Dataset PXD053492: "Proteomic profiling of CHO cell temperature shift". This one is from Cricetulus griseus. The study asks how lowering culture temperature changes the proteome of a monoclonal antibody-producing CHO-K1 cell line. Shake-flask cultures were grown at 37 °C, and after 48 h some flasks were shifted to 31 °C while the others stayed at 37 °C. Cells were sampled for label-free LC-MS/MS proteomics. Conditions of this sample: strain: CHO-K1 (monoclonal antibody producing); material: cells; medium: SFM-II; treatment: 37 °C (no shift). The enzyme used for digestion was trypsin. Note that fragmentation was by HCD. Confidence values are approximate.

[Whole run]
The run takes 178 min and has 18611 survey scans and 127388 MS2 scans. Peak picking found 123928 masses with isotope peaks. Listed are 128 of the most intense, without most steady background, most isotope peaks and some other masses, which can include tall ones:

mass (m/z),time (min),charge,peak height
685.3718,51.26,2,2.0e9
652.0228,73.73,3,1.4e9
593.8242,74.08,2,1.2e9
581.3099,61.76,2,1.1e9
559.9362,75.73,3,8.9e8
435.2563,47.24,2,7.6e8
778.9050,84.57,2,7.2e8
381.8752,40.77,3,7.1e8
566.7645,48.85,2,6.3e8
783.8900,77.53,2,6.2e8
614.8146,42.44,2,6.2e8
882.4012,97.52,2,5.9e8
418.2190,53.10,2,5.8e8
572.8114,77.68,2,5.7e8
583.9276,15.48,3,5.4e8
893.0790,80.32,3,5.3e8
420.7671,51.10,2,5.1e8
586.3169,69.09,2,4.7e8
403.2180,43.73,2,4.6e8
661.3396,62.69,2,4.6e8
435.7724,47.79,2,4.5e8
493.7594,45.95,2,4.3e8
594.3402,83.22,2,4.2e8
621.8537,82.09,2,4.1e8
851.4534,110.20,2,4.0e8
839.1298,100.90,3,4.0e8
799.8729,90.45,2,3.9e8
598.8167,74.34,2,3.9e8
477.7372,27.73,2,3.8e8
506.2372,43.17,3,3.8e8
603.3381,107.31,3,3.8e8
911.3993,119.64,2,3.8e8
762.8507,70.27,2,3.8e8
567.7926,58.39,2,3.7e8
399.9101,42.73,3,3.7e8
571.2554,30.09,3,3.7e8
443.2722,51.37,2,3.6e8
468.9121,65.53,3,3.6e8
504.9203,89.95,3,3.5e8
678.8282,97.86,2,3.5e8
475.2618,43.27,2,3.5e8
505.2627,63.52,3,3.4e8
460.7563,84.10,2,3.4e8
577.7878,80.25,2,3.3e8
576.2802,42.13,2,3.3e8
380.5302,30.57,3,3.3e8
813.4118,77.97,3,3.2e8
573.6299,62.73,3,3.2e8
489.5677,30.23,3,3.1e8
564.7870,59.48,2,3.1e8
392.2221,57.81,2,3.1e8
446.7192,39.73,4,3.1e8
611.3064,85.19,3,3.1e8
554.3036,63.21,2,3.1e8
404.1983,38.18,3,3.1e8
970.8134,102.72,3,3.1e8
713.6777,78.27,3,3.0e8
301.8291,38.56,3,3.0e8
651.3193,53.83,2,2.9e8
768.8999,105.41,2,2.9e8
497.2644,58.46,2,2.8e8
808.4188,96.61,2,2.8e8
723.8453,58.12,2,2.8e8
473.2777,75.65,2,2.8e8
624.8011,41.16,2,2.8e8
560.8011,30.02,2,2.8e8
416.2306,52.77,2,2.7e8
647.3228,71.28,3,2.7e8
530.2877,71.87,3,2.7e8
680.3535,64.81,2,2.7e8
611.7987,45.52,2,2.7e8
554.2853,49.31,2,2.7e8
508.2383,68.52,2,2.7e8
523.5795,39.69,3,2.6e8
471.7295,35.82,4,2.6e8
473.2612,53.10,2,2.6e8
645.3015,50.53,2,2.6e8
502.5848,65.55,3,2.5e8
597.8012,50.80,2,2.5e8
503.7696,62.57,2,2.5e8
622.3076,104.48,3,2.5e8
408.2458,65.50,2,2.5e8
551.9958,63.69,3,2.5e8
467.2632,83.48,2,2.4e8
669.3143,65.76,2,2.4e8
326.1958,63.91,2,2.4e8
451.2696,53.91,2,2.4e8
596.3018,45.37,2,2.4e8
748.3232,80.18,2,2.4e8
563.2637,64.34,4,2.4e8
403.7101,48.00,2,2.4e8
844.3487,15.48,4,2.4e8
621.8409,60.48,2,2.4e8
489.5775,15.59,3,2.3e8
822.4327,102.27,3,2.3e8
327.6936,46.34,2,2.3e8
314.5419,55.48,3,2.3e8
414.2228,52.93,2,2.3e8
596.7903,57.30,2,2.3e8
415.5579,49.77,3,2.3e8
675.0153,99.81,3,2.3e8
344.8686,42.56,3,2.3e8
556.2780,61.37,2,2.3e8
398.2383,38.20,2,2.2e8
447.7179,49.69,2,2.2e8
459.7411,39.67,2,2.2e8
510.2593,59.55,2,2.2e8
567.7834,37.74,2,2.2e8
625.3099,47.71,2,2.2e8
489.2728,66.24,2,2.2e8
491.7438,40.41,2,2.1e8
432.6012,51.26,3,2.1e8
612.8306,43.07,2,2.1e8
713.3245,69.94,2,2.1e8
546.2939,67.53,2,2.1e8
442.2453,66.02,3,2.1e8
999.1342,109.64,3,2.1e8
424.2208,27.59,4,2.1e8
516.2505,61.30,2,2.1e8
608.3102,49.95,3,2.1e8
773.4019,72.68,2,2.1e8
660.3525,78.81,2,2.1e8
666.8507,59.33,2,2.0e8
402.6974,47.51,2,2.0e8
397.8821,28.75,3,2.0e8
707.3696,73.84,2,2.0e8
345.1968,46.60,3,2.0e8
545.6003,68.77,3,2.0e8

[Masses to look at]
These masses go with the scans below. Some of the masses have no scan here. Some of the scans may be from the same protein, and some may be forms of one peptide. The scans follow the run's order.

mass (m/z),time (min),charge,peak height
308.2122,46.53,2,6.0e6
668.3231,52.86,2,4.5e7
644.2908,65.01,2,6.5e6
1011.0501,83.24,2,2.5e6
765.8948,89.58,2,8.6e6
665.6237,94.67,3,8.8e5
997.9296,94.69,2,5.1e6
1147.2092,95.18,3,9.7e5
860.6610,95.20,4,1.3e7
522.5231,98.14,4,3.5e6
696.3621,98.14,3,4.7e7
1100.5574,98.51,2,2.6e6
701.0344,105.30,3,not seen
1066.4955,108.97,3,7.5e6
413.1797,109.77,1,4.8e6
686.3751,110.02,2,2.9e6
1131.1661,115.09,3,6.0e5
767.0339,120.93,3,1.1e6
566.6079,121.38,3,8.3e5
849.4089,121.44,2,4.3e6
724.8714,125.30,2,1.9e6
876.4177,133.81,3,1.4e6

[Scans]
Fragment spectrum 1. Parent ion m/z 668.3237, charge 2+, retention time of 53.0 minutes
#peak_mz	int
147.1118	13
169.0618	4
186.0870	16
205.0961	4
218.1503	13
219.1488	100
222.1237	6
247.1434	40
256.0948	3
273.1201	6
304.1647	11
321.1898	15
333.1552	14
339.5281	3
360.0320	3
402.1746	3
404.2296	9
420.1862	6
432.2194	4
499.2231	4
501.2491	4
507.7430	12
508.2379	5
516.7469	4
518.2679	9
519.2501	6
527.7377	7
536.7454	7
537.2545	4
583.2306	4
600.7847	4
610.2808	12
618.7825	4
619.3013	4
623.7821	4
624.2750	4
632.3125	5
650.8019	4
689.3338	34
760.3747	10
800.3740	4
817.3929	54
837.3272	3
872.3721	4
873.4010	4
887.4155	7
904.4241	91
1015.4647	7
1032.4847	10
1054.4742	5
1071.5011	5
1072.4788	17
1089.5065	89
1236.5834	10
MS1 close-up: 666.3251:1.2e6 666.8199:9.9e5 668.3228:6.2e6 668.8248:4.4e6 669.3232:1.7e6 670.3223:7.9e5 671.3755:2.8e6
Ions assigned: y1 at 147.1118, y2 at 218.1503, y3 at 404.2296, y4 at 518.2679, y5 at 632.3125, y6 at 689.3338, y7 at 760.3747, y8 at 817.3929, y9 at 904.4241, y10 at 1032.4847, y10++ at 516.7469, y11 at 1089.5065, y12 at 1236.5834, y12++ at 618.7825, b2 at 247.1434, b3 at 304.1647, b4 at 432.2194, b5 at 519.2501, y9-NH3 at 887.4155, y10-NH3 at 1015.4647, y10-H2O++ at 507.7430, y10-NH3++ at 508.2379, y11-H2O at 1071.5011, y11-NH3 at 1072.4788, y11-NH3++ at 536.7454, y12-NH3++ at 610.2808, b5-H2O at 501.2491, b9-H2O at 800.3740, a2 at 219.1488, GQ internal at 186.0870, FG internal at 205.0961, GQS internal at 273.1201, FGQ internal at 333.1552, FGQS internal at 420.1862
Proposed sequence: VFGQSGAGNNWAK
Confidence: very strong
Competing matches: none
From: Tubulin beta-5 chain (TUBB5, P69893)

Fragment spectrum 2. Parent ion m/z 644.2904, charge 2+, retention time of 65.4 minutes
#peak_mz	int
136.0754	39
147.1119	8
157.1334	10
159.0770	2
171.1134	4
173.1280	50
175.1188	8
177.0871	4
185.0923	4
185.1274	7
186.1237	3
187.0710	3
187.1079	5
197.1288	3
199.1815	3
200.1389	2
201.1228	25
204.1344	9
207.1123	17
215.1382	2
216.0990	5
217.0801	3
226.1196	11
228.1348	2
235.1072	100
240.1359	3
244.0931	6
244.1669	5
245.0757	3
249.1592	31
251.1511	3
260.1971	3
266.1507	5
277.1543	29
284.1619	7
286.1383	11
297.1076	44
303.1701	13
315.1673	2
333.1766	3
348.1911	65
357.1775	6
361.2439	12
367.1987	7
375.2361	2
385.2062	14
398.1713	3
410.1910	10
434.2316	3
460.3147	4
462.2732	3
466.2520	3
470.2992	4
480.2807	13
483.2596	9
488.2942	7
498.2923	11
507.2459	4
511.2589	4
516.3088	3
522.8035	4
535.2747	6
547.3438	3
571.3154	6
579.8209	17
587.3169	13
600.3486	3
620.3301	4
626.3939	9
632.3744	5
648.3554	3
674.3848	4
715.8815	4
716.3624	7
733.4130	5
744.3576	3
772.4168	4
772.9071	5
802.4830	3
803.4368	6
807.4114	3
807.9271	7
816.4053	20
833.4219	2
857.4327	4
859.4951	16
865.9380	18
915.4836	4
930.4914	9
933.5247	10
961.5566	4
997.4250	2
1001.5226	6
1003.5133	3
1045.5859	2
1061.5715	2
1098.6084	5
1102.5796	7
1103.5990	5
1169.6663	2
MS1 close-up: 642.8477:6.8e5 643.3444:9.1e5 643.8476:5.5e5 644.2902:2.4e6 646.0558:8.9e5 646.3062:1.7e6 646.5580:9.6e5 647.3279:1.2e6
Ions assigned: -
Proposed sequence: no confident match
Seems to contain ions of: TVVSGSC[+57.0215]AAHSLLITTEGK (3+), giving y1 at 147.1119, b2 at 201.1228, y2 at 204.1344, y3 at 333.1766, y5 at 535.2747, y6 at 648.3554, y9 at 961.5566, y10 at 1098.6084

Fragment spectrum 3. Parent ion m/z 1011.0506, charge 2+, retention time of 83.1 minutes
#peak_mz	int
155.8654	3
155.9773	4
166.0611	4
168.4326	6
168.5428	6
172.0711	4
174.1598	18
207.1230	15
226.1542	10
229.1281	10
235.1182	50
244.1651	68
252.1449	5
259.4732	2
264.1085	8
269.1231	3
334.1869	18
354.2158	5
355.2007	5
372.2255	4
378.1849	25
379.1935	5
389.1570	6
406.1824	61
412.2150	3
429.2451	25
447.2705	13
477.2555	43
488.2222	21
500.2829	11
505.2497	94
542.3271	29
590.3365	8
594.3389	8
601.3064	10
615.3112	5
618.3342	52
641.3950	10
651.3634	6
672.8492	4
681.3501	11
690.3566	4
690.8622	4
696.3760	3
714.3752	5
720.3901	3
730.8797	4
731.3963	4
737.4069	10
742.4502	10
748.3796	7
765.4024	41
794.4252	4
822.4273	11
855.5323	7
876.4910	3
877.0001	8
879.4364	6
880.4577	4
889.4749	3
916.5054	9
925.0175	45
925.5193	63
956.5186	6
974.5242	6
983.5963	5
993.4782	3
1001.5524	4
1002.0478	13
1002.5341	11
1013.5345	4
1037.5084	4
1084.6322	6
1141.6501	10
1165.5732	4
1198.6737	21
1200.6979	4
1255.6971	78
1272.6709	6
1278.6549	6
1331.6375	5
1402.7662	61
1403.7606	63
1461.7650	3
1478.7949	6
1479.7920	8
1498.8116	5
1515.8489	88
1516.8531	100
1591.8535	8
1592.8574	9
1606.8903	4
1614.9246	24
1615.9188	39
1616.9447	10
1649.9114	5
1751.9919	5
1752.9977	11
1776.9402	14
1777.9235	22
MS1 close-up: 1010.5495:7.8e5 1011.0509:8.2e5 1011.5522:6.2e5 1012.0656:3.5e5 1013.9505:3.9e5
Ions assigned: -
Proposed sequence: unassigned

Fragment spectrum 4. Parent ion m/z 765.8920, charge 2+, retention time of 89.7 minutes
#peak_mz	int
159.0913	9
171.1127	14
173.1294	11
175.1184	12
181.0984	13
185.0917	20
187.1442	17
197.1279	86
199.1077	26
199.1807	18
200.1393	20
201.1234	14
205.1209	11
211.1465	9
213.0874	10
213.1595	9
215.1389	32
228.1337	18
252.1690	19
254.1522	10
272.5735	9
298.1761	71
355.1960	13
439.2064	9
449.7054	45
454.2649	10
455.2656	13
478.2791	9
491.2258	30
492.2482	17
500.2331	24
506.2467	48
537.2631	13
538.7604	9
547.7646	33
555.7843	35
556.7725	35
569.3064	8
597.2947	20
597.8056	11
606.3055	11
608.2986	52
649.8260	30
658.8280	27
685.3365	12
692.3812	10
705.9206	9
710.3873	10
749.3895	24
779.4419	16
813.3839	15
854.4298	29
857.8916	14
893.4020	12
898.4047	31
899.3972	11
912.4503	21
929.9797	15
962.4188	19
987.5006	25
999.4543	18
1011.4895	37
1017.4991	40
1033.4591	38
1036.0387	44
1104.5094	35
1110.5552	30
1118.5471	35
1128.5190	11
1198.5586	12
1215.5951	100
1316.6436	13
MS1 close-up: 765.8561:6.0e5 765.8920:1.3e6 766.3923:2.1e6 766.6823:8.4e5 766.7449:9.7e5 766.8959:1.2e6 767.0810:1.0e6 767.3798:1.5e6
Ions assigned: y2 at 205.1209, y4 at 455.2656, y5 at 569.3064, y8 at 854.4298, y9 at 1017.4991, y10 at 1118.5471, y11 at 1215.5951, y11++ at 608.2986, y12 at 1316.6436, y12++ at 658.8280, b2 at 215.1389, y11-NH3 at 1198.5586, y12-H2O++ at 649.8260, b2-H2O at 197.1279, b3-H2O at 298.1761, a2 at 187.1442, LNHL internal at 478.2791
Proposed sequence: LTTPTYGDLNHLVS
Confidence: very strong
Competing matches: none
From: Tubulin beta-5 chain (TUBB5, P69893)

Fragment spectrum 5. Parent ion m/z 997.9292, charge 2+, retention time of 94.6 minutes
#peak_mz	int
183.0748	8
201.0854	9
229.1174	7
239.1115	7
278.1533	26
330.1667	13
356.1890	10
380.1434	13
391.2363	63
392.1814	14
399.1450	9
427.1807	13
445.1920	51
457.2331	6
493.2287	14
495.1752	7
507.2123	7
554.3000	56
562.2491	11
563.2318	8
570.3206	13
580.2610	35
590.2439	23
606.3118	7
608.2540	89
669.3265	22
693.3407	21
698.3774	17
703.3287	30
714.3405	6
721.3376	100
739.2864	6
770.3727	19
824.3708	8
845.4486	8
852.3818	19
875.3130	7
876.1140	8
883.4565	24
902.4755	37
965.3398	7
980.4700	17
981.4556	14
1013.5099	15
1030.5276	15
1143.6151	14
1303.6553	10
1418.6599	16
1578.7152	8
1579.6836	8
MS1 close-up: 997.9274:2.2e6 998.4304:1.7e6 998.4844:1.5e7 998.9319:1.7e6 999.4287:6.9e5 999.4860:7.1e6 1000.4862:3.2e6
Ions assigned: y3 at 356.1890, y4 at 457.2331, y5 at 570.3206, y6 at 698.3774, y7 at 845.4486, y8 at 902.4755, y9 at 1030.5276, y10 at 1143.6151, y11 at 1303.6553, y12 at 1418.6599, y13 at 1578.7152, b2 at 201.0854, b8 at 965.3398, y9-NH3 at 1013.5099, y14-H2O++ at 824.3708, b2-H2O at 183.0748, b4-H2O at 399.1450
Proposed sequence: EAESC[+57.0215]DC[+57.0215]LQGFQLTHSL
Confidence: very strong
Competing matches: none
From: Tubulin beta-5 chain (TUBB5, P69893)

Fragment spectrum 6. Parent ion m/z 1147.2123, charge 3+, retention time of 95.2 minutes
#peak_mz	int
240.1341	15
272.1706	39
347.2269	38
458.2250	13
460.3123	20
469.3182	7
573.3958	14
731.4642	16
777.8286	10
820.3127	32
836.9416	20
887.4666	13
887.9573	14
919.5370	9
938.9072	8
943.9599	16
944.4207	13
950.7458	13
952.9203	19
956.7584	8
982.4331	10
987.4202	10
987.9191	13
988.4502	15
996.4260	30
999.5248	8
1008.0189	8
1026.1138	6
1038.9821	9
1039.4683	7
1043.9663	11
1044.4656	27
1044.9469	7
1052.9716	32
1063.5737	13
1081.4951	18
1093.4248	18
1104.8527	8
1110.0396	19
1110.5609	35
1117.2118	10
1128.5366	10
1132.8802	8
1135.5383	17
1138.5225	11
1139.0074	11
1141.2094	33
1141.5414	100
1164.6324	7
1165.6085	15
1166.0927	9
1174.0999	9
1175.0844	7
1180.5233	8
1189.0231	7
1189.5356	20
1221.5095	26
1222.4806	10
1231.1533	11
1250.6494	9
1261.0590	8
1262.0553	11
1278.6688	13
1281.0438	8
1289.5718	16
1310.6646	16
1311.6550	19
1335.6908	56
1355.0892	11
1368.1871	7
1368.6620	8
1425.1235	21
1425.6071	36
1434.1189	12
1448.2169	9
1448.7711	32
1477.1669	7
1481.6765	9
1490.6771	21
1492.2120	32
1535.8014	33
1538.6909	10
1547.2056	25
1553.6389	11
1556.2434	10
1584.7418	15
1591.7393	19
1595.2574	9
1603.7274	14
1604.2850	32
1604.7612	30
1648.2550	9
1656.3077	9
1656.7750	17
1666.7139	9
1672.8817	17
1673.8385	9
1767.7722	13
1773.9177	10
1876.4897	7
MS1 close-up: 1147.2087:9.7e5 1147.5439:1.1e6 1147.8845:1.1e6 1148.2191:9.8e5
Ions assigned: y3 at 347.2269, y4 at 460.3123, y5 at 573.3958, y7 at 731.4642, y9 at 919.5370, y11 at 1063.5737, y12 at 1164.6324, y14 at 1278.6688, y15 at 1335.6908, y16 at 1448.7711, y17 at 1535.8014, y18 at 1672.8817, y18++ at 836.9416, y19 at 1773.9177, y19++ at 887.4666, y21++ at 1008.0189, y24++ at 1174.0999, y26++ at 1310.6646, y27++ at 1368.1871, y28++ at 1448.2169, y30++ at 1556.2434, y31++ at 1591.7393, b4 at 458.2250, b7 at 820.3127, b9 at 1093.4248, b10 at 1221.5095, b13 at 1553.6389, b14 at 1666.7139, b15 at 1767.7722, b16++ at 952.9203, b17++ at 996.4260, b18++ at 1052.9716, b19++ at 1081.4951, b21++ at 1138.5225, b22++ at 1189.0231, b24++ at 1261.0590, b25++ at 1289.5718, b26++ at 1355.0892, b28++ at 1434.1189, b29++ at 1490.6771, b30++ at 1547.2056, b31++ at 1603.7274, y21-NH3++ at 999.5248, y24-NH3++ at 1165.6085, b2-H2O at 240.1341, b16-NH3++ at 944.4207, b17-H2O++ at 987.4202, b17-NH3++ at 987.9191, b18-H2O++ at 1043.9663, b18-NH3++ at 1044.4656, b22-NH3++ at 1180.5233, b25-NH3++ at 1281.0438, b28-H2O++ at 1425.1235, b28-NH3++ at 1425.6071, b29-H2O++ at 1481.6765, b30-NH3++ at 1538.6909, b31-NH3++ at 1595.2574, precursor-H2O+++ at 1141.2094, precursor-NH3+++ at 1141.5414
Proposed sequence: KEAESC[+57.0215]DC[+57.0215]LQGFQLTHSLGGGTGSGMGTLLISK
Confidence: very strong
Competing matches: none
From: Tubulin beta-5 chain (TUBB5, P69893)

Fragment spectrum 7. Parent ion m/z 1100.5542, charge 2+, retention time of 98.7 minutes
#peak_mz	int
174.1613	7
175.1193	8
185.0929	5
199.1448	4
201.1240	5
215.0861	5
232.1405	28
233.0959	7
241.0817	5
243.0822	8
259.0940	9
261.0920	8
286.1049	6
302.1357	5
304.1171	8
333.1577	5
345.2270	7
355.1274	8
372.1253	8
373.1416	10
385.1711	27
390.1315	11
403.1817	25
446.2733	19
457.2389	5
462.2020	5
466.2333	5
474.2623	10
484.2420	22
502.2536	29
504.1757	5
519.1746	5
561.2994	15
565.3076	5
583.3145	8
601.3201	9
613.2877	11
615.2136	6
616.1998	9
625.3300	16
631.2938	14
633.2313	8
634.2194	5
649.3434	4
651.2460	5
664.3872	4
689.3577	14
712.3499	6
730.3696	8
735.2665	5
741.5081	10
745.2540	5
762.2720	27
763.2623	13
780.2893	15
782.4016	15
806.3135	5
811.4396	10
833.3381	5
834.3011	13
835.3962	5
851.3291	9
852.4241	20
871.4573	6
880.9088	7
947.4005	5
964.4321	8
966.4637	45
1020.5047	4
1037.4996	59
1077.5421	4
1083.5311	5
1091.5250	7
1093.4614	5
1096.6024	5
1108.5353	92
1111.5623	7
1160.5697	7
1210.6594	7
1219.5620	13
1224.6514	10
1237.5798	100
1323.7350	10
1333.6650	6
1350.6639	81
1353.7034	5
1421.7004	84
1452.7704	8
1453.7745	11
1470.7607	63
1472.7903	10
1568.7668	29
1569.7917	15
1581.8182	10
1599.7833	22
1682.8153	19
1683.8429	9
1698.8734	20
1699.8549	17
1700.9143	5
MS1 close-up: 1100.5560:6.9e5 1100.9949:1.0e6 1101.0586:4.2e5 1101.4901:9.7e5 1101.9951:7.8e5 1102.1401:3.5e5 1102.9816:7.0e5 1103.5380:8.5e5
Ions assigned: y5 at 625.3300, y7 at 811.4396, y10 at 1096.6024, y11 at 1210.6594, y13 at 1470.7607, y14 at 1599.7833, y15 at 1698.8734, b3 at 302.1357, b4 at 403.1817, b5 at 502.2536, b6 at 601.3201, b7 at 730.3696, y13-H2O at 1452.7704, y14-H2O at 1581.8182, b4-H2O at 385.1711, b5-H2O at 484.2420, b6-H2O at 583.3145, b7-H2O at 712.3499, SDT-H2O internal at 286.1049, SDT internal at 304.1171, y13-H2O isotope at 1453.7745
Proposed sequence: VSDTVVEPYNATLSVHQLVE
Confidence: strong
Competing matches: none
From: Tubulin beta-5 chain (TUBB5, P69893)

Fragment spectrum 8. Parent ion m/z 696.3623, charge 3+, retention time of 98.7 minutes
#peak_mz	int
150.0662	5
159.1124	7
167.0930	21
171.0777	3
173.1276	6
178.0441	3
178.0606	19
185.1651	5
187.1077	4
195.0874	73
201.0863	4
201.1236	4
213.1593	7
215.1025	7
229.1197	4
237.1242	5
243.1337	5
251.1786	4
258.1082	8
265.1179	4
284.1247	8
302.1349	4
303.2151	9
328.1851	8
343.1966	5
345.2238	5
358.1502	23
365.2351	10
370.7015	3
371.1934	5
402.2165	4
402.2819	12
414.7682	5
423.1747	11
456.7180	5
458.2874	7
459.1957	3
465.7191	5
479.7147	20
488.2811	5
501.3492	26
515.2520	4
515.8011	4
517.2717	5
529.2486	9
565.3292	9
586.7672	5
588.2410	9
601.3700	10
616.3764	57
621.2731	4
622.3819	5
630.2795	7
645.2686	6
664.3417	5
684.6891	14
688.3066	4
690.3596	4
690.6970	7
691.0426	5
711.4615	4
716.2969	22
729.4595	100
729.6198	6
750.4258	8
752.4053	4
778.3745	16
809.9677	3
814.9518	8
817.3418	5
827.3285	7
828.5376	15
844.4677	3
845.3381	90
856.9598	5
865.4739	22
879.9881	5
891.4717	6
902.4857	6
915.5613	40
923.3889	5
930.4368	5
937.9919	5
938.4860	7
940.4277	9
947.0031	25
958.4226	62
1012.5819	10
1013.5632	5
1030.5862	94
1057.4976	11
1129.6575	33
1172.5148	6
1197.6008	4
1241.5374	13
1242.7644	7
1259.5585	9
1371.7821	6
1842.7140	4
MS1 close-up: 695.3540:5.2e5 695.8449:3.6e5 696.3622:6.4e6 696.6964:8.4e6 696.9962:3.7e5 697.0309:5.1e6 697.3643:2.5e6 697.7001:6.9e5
Ions assigned: y2 at 303.2151, y3 at 402.2819, y4 at 501.3492, y4++ at 251.1786, y5 at 616.3764, y6 at 729.4595, y6++ at 365.2351, y7 at 828.5376, y7++ at 414.7682, y8 at 915.5613, y8++ at 458.2874, y9 at 1030.5862, y9++ at 515.8011, y10 at 1129.6575, y10++ at 565.3292, y12 at 1371.7821, y14++ at 750.4258, y15++ at 814.9518, y16++ at 865.4739, y17++ at 947.0031, b2 at 195.0874, b3 at 358.1502, b4 at 459.1957, b5 at 588.2410, b6 at 645.2686, b7 at 716.2969, b8 at 845.3381, b8++ at 423.1747, b9 at 958.4226, b9++ at 479.7147, b10 at 1057.4976, b10++ at 529.2486, b11 at 1172.5148, b11++ at 586.7672, b12 at 1259.5585, b12++ at 630.2795, y6-H2O at 711.4615, y9-H2O at 1012.5819, y9-NH3 at 1013.5632, y16-NH3++ at 856.9598, y17-H2O++ at 937.9919, y17-NH3++ at 938.4860, b8-H2O at 827.3285, b9-H2O at 940.4277, b12-H2O at 1241.5374, b12-H2O++ at 621.2731, a2 at 167.0930, a7 at 688.3066, a8 at 817.3418, a9 at 930.4368, precursor-H2O+++ at 690.3596, precursor-NH3+++ at 690.6970, SV-CO internal at 159.1124, LV-CO internal at 185.1651, SV internal at 187.1077, AE internal at 201.0863, LD-CO internal at 201.1236, LV internal at 213.1593, VD internal at 215.1025, LD internal at 229.1197, YT-CO internal at 237.1242, EL internal at 243.1337, EGA internal at 258.1082, YT internal at 265.1179, VDS-H2O internal at 284.1247, VDS internal at 302.1349, LVD internal at 328.1851, GAEL internal at 371.1934
Proposed sequence: GHYTEGAELVDSVLDVVRK
Confidence: very strong
Competing matches: none
From: Tubulin beta-5 chain (TUBB5, P69893)

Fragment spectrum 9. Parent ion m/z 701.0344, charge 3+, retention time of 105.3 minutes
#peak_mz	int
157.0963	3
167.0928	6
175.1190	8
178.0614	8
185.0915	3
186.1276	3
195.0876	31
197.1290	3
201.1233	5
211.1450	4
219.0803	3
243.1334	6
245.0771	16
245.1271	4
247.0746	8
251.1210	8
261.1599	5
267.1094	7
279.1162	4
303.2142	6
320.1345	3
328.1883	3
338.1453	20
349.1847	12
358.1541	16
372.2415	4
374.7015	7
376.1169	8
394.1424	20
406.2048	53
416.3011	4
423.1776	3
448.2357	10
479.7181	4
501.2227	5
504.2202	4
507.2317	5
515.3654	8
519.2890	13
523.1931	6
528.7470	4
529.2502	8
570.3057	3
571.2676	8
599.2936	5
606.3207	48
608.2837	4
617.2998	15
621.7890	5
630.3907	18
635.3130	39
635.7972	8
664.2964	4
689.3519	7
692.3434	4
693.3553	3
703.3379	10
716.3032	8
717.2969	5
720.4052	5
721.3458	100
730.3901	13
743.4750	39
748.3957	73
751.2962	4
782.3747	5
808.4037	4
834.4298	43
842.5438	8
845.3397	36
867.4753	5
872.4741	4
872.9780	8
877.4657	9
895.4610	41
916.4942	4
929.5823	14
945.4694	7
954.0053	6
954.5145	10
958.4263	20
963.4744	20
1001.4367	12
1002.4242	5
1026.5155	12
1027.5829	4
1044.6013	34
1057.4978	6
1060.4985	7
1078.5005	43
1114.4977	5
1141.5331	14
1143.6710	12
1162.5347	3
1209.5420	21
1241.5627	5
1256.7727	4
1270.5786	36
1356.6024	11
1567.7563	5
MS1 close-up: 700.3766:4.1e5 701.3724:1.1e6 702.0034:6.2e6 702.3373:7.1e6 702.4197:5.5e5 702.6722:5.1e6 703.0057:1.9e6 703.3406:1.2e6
Ions assigned: y2 at 303.2142, y3 at 416.3011, y4 at 515.3654, y5 at 630.3907, y6 at 743.4750, y6++ at 372.2415, y7 at 842.5438, y8 at 929.5823, y9 at 1044.6013, y10 at 1143.6710, y11 at 1256.7727, y16++ at 872.4741, y17++ at 954.0053, b2 at 195.0876, b3 at 358.1541, b7 at 716.3032, b8 at 845.3397, b8++ at 423.1776, b9 at 958.4263, b9++ at 479.7181, b10 at 1057.4978, b10++ at 529.2502, y9-NH3 at 1027.5829, y13-NH3++ at 720.4052, b12-H2O at 1241.5627, a2 at 167.0928, LVD internal at 328.1883, y16++ isotope at 872.9780, y17++ isotope at 954.5145
Proposed sequence: GHYTEGAELVDSVLDVIRK
Confidence: very strong
Competing matches: none
From: a variant or close relative of Tubulin beta-5 chain (TUBB5, P69893)
Likely also present: EHAPSIIFMDEIDSIGSSR (3+), giving y1 at 175.1190, b2 at 267.1094, b3 at 338.1453, y3 at 349.1847, y4 at 406.2048, y5 at 519.2890, y6 at 606.3207, b6 at 635.3130, y7 at 721.3458, b7 at 748.3957, y8 at 834.4298, b8 at 895.4610, y9 at 963.4744, y10 at 1078.5005, b10 at 1141.5331, y11 at 1209.5420, b11 at 1270.5786, y12 at 1356.6024

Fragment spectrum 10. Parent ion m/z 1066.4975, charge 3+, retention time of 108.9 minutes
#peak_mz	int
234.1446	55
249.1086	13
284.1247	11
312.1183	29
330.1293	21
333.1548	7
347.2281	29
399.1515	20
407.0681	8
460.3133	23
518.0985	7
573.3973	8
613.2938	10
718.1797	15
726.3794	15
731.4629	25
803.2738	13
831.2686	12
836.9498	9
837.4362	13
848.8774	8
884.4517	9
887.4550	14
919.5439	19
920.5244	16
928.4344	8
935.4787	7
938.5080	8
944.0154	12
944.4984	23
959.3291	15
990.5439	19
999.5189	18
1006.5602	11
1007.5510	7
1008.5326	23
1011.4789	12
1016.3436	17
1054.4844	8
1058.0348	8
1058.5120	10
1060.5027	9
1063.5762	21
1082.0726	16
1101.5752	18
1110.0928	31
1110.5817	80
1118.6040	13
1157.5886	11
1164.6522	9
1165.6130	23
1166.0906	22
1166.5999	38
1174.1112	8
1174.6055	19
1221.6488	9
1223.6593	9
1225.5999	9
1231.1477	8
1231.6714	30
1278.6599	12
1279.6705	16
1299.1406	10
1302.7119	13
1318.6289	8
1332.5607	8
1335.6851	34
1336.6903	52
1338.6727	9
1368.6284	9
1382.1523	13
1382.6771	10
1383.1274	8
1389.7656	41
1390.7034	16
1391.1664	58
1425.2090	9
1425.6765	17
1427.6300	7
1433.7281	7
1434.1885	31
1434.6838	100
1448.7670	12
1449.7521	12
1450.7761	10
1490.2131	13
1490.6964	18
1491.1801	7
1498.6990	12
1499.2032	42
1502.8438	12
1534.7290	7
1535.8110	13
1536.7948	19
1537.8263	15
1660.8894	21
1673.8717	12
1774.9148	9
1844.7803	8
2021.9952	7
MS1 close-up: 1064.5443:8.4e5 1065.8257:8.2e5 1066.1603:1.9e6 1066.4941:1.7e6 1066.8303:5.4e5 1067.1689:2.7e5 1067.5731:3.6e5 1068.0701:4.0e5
Compared with scan 6, the neutral mass is about 242.14 Da lighter. The peaks in common include that scan's y12, y14, y15, y16, y17, y18++, y19++ and y24++.
Ions assigned: y2 at 234.1446, y3 at 347.2281, y4 at 460.3133, y5 at 573.3973, y7 at 731.4629, y9 at 919.5439, y10 at 1006.5602, y11 at 1063.5762, y12 at 1164.6522, y13 at 1221.6488, y14 at 1278.6599, y15 at 1335.6851, y16 at 1448.7670, y17 at 1535.8110, y18++ at 836.9498, y19++ at 887.4550, y20++ at 944.0154, y23++ at 1110.0928, y24++ at 1174.1112, y28++ at 1391.1664, y29++ at 1434.6838, y30++ at 1499.2032, y31++ at 1534.7290, b3 at 330.1293, y20-NH3++ at 935.4787, y21-NH3++ at 999.5189, y23-NH3++ at 1101.5752, y24-NH3++ at 1165.6130, y28-H2O++ at 1382.1523, y28-NH3++ at 1382.6771, y29-H2O++ at 1425.6765, y30-H2O++ at 1490.2131, y30-NH3++ at 1490.6964, b3-H2O at 312.1183, b4-H2O at 399.1515, b17-H2O at 1844.7803, precursor-H2O+++ at 1060.5027, QGF internal at 333.1548, y24++ isotope at 1174.6055, y14 isotope at 1279.6705, y15 isotope at 1336.6903
Proposed sequence: EAESCDCLQGFQLTHSLGGGTGSGMGTLLISK
Confidence: very strong
Competing matches: none
From: Tubulin beta-5 chain (TUBB5, P69893)

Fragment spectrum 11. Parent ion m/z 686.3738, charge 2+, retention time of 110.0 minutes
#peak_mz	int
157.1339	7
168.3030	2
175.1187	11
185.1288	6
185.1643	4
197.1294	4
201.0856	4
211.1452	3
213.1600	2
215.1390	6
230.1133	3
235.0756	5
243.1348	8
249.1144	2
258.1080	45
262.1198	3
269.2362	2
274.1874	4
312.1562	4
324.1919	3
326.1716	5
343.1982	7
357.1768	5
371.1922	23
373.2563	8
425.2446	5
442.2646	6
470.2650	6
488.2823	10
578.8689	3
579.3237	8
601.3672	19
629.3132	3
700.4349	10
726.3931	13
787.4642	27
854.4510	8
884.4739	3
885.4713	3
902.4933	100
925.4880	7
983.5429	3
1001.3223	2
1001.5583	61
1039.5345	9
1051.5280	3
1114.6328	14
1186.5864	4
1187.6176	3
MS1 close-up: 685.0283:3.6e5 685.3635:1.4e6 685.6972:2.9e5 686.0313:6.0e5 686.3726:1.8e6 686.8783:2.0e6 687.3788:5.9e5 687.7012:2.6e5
Ions assigned: y1 at 175.1187, y2 at 274.1874, y3 at 373.2563, y4 at 488.2823, y5 at 601.3672, y6 at 700.4349, y7 at 787.4642, y8 at 902.4933, y9 at 1001.5583, b3 at 258.1080, b4 at 371.1922, b5 at 470.2650, b9 at 884.4739, y8-NH3 at 885.4713, y9-H2O at 983.5429, a3 at 230.1133, a4 at 343.1982, a5 at 442.2646, LV-CO internal at 185.1643, AE internal at 201.0856, LV internal at 213.1600, EL-CO internal at 215.1390, EL internal at 243.1348
Proposed sequence: GAELVDSVLDVVR
Confidence: very strong
Competing matches: none
From: Tubulin beta-5 chain (TUBB5, P69893)

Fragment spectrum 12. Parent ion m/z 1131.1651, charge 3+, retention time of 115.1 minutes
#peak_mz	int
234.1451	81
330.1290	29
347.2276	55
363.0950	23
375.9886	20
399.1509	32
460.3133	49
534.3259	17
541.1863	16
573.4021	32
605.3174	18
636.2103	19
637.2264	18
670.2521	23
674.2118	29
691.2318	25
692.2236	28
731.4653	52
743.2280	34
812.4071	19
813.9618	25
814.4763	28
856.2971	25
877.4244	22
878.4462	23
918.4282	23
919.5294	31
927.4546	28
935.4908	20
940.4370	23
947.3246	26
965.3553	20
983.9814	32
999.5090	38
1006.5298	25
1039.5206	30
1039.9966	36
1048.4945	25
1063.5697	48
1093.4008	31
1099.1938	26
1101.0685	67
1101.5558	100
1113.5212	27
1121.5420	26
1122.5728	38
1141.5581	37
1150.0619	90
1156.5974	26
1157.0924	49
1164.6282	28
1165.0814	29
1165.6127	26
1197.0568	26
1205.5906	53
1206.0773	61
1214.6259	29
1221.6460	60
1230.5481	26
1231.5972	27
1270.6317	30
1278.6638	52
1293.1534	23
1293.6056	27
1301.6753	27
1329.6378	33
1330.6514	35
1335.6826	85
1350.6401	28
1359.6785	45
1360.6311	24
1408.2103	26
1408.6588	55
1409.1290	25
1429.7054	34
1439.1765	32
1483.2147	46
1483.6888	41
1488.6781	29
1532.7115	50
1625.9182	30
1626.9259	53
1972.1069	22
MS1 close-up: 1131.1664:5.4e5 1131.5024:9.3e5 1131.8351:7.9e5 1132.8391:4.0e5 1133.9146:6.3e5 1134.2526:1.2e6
Relative to scan 10, this peptide measures about 194.00 Da heavier. The peaks in common include scan 10's y5, y7, y9, y11, y12, y13, y14 and y15.
Ions assigned: y2 at 234.1451, y3 at 347.2276, y4 at 460.3133, y5 at 573.4021, y7 at 731.4653, y9 at 919.5294, y11 at 1063.5697, y12 at 1164.6282, y13 at 1221.6460, y14 at 1278.6638, y15 at 1335.6826, y19++ at 927.4546, y20++ at 983.9814, y22++ at 1121.5420, y23++ at 1150.0619, y25++ at 1270.6317, y26++ at 1350.6401, b3 at 330.1290, b6 at 692.2236, b9 at 1093.4008, y19-H3PO4++ at 878.4462, y19-H2O++ at 918.4282, y21-NH3++ at 1039.5206, y23-H3PO4++ at 1101.0685, y23-NH3++ at 1141.5581, y24-H3PO4++ at 1165.0814, y24-NH3++ at 1205.5906, y26-H3PO4++ at 1301.6753, y28-H3PO4++ at 1439.1765, b4-H2O at 399.1509, b6-H2O at 674.2118, b8-H2O at 947.3246, SC[+57.0215]D internal at 363.0950
Proposed sequence: EAESC[+57.0215]DC[+57.0215]LQGFQLTHS[+79.9663]LGGGTGSGMGTLLISK
Confidence: moderate
Competing matches: EAESC[+57.0215]DC[+57.0215]LQGFQLT[+79.9663]HSLGGGTGSGMGTLLISK (very weak)
From: Tubulin beta-5 chain (TUBB5, P69893)

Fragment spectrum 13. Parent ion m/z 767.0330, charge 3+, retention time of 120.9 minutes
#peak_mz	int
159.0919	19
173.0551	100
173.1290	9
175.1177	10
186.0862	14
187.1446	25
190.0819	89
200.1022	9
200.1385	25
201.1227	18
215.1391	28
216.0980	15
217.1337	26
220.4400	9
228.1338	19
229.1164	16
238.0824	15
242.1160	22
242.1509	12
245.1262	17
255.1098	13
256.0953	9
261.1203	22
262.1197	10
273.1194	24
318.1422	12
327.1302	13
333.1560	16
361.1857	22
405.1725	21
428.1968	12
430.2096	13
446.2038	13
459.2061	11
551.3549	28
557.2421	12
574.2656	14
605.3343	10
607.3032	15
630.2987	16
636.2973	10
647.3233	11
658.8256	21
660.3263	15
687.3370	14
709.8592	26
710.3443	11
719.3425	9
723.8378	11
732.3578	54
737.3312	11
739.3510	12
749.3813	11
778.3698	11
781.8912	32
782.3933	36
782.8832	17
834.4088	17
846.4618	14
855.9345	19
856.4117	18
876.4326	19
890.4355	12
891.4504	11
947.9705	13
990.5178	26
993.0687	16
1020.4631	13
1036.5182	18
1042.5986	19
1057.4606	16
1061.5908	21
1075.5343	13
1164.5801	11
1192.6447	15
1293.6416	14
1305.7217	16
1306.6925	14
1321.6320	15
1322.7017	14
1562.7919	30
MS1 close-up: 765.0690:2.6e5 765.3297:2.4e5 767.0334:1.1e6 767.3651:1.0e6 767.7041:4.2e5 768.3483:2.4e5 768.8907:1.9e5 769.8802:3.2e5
Ions assigned: y2 at 190.0819, y3 at 261.1203, y4 at 318.1422, y5 at 405.1725, y8 at 737.3312, b3 at 242.1160, b5 at 446.2038, b6 at 574.2656, b7 at 687.3370, b8 at 834.4088, b9 at 990.5178, b12++ at 658.8256, b13++ at 732.3578, b14 at 1562.7919, b14++ at 781.8912, b17++ at 947.9705, y2-NH3 at 173.0551, b5-H2O at 428.1968, b6-NH3 at 557.2421, b13-NH3++ at 723.8378, GAG internal at 186.0862, SGA internal at 216.0980, GQS-H2O internal at 255.1098, GQS internal at 273.1194, PDN internal at 327.1302, FGQ internal at 333.1560, NFV internal at 361.1857, PFGQ internal at 430.2096, b14++ isotope at 782.3933
Proposed sequence: SGPFGQIFRPDNFVFGQSGAGN
Confidence: very strong
Competing matches: none
From: Tubulin beta-5 chain (TUBB5, P69893)

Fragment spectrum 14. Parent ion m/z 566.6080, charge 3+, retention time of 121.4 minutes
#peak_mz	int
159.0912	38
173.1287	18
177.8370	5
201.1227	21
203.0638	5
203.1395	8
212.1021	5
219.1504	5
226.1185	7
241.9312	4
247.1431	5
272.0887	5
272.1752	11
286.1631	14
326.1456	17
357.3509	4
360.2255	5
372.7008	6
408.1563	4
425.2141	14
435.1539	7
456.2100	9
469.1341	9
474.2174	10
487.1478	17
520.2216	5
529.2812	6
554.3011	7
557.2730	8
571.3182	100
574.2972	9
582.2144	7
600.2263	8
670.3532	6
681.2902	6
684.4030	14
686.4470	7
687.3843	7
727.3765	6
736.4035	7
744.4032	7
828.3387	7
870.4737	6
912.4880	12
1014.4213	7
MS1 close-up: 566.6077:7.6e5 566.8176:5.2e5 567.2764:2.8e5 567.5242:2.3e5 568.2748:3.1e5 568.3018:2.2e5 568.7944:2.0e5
Ions assigned: y3 at 360.2255, y5 at 571.3182, y5++ at 286.1631, y6 at 684.4030, y7 at 870.4737, b2 at 203.0638, b5 at 600.2263, b7 at 828.3387, b8 at 1014.4213, y5-NH3 at 554.3011, b3-H2O at 272.0887, b4-H2O at 435.1539, b5-H2O at 582.2144, b6-H2O at 681.2902, PN internal at 212.1021, FV-CO internal at 219.1504, FV internal at 247.1431, PNN internal at 326.1456, PNNV internal at 425.2141, imm. W at 159.0912
Proposed sequence: N[+0.9840]SSYFVEWIPNNVK
Confidence: strong
Competing matches: none
From: Tubulin beta-5 chain (TUBB5, P69893)

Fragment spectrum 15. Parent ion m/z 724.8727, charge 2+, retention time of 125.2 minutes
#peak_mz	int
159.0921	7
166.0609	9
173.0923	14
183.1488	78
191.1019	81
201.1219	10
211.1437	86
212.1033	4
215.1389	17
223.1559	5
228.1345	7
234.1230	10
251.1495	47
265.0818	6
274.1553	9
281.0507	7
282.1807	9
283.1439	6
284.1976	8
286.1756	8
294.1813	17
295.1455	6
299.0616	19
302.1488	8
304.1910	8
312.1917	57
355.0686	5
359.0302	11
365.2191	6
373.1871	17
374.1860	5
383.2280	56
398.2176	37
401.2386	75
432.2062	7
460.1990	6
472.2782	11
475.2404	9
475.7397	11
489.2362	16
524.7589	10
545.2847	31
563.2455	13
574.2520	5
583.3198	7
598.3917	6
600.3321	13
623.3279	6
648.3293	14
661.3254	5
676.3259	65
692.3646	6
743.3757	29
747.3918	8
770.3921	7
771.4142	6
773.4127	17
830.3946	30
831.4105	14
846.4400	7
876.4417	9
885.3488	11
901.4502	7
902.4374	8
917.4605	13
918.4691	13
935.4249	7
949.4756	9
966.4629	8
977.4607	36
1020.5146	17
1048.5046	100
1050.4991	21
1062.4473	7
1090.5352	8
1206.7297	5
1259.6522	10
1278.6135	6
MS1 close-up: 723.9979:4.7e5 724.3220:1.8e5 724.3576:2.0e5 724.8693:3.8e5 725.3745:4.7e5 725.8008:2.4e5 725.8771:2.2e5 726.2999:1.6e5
Ions assigned: y2 at 191.1019, y4 at 401.2386, y5 at 472.2782, y8 at 773.4127, b2 at 251.1495, b3 at 398.2176, b4 at 545.2847, b5 at 676.3259, b7 at 830.3946, b8 at 977.4607, b8++ at 489.2362, b9 at 1048.5046, b9++ at 524.7589, y2-H2O at 173.0923, y3-H2O at 286.1756, y4-H2O at 383.2280, a2 at 223.1559, a5 at 648.3293, a8 at 949.4756, a9 at 1020.5146, PL-CO internal at 183.1488, PL internal at 211.1437, LT internal at 215.1389, APL internal at 282.1807, PLT-H2O internal at 294.1813, FF internal at 295.1455, PGF internal at 302.1488, PLT internal at 312.1917, PGFA internal at 373.1871, HFFM internal at 563.2455, PGFAPL internal at 583.3198
Proposed sequence: LHFFMPGFAPLTA
Confidence: very strong
Competing matches: none
From: a variant or close relative of Tubulin beta-5 chain (TUBB5, P69893)

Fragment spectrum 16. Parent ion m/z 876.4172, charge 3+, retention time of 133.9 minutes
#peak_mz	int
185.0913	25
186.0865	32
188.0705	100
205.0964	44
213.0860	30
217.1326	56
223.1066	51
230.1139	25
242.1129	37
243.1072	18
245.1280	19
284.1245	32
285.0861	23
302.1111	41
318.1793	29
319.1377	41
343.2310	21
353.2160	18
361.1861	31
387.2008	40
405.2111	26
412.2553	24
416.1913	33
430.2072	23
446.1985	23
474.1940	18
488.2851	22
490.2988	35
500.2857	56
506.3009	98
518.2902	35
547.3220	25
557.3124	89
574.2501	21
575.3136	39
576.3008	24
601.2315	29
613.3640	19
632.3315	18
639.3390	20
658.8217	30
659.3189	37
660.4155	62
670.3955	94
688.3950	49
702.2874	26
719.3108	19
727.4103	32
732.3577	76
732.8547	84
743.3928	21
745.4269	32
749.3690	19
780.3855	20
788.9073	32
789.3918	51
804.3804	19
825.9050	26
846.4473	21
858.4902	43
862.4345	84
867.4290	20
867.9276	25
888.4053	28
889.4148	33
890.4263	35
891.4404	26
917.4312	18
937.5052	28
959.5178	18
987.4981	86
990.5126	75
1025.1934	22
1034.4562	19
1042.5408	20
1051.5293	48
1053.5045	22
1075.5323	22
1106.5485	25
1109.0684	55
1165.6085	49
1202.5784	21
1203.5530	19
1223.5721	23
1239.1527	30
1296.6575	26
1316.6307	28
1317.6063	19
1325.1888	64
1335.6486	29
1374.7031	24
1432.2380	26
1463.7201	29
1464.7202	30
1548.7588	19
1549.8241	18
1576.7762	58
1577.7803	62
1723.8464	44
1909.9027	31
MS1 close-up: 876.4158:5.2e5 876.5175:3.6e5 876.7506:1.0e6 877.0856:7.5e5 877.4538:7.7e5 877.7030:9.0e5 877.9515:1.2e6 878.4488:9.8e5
Ions assigned: y1 at 205.0964, y2 at 319.1377, y7 at 719.3108, b3 at 242.1129, b5 at 446.1985, b9 at 990.5126, b11 at 1202.5784, b12 at 1316.6307, b12++ at 658.8217, b13 at 1463.7201, b13++ at 732.3577, b14 at 1576.7762, b14++ at 788.9073, b15 at 1723.8464, b15++ at 862.4345, y2-NH3 at 302.1111, y6-NH3 at 601.2315, y7-NH3 at 702.2874, y16-H2O++ at 888.4053, b14-NH3++ at 780.3855, b23-NH3++ at 1203.5530, GAG internal at 186.0865, TGA internal at 230.1139, AGN internal at 243.1072, IFG internal at 318.1793, PFGQ internal at 430.2072, PDNF internal at 474.1940, b12++ isotope at 659.3189, b13++ isotope at 732.8547, b13 isotope at 1464.7202, b14 isotope at 1577.7803
Proposed sequence: SGPFGQLFRPDNFIFGQTGAGNNW
Confidence: strong
Competing matches: none
From: a variant or close relative of Tubulin beta-5 chain (TUBB5, P69893)

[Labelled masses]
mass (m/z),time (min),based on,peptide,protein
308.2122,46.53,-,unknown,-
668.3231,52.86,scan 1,VFGQSGAGNNWAK,TUBB5
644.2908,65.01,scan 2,unknown,-
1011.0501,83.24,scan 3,unknown,-
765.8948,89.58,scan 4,LTTPTYGDLNHLVS,TUBB5
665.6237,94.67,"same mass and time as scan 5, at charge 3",EAESC[+57.0215]DC[+57.0215]LQGFQLTHSL,TUBB5
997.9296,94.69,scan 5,EAESC[+57.0215]DC[+57.0215]LQGFQLTHSL,TUBB5
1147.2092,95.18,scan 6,KEAESC[+57.0215]DC[+57.0215]LQGFQLTHSLGGGTGSGMGTLLISK,TUBB5
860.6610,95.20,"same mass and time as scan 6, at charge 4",KEAESC[+57.0215]DC[+57.0215]LQGFQLTHSLGGGTGSGMGTLLISK,TUBB5
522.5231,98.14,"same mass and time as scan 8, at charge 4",GHYTEGAELVDSVLDVVRK,TUBB5
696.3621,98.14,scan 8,GHYTEGAELVDSVLDVVRK,TUBB5
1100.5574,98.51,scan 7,VSDTVVEPYNATLSVHQLVE,TUBB5
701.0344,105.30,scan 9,GHYTEGAELVDSVLDVIRK,a variant or close relative of TUBB5
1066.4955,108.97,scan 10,EAESCDCLQGFQLTHSLGGGTGSGMGTLLISK,TUBB5
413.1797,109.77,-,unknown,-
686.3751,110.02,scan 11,GAELVDSVLDVVR,TUBB5
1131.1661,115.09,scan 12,EAESC[+57.0215]DC[+57.0215]LQGFQLTHS[+79.9663]LGGGTGSGMGTLLISK (site uncertain),TUBB5
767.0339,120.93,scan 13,SGPFGQIFRPDNFVFGQSGAGN,TUBB5
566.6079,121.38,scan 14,N[+0.9840]SSYFVEWIPNNVK,TUBB5
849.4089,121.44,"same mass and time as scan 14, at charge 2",N[+0.9840]SSYFVEWIPNNVK,TUBB5
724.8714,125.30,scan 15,LHFFMPGFAPLTA,a variant or close relative of TUBB5
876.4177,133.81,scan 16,SGPFGQLFRPDNFIFGQTGAGNNW,a variant or close relative of TUBB5

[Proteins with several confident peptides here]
- Scans 1, 4, 5, 6, 7, 8, 9, 10, 11, 12, 13, 14, 15 and 16: 13 peptides of Tubulin beta-5 chain (TUBB5, P69893) or of its close relatives.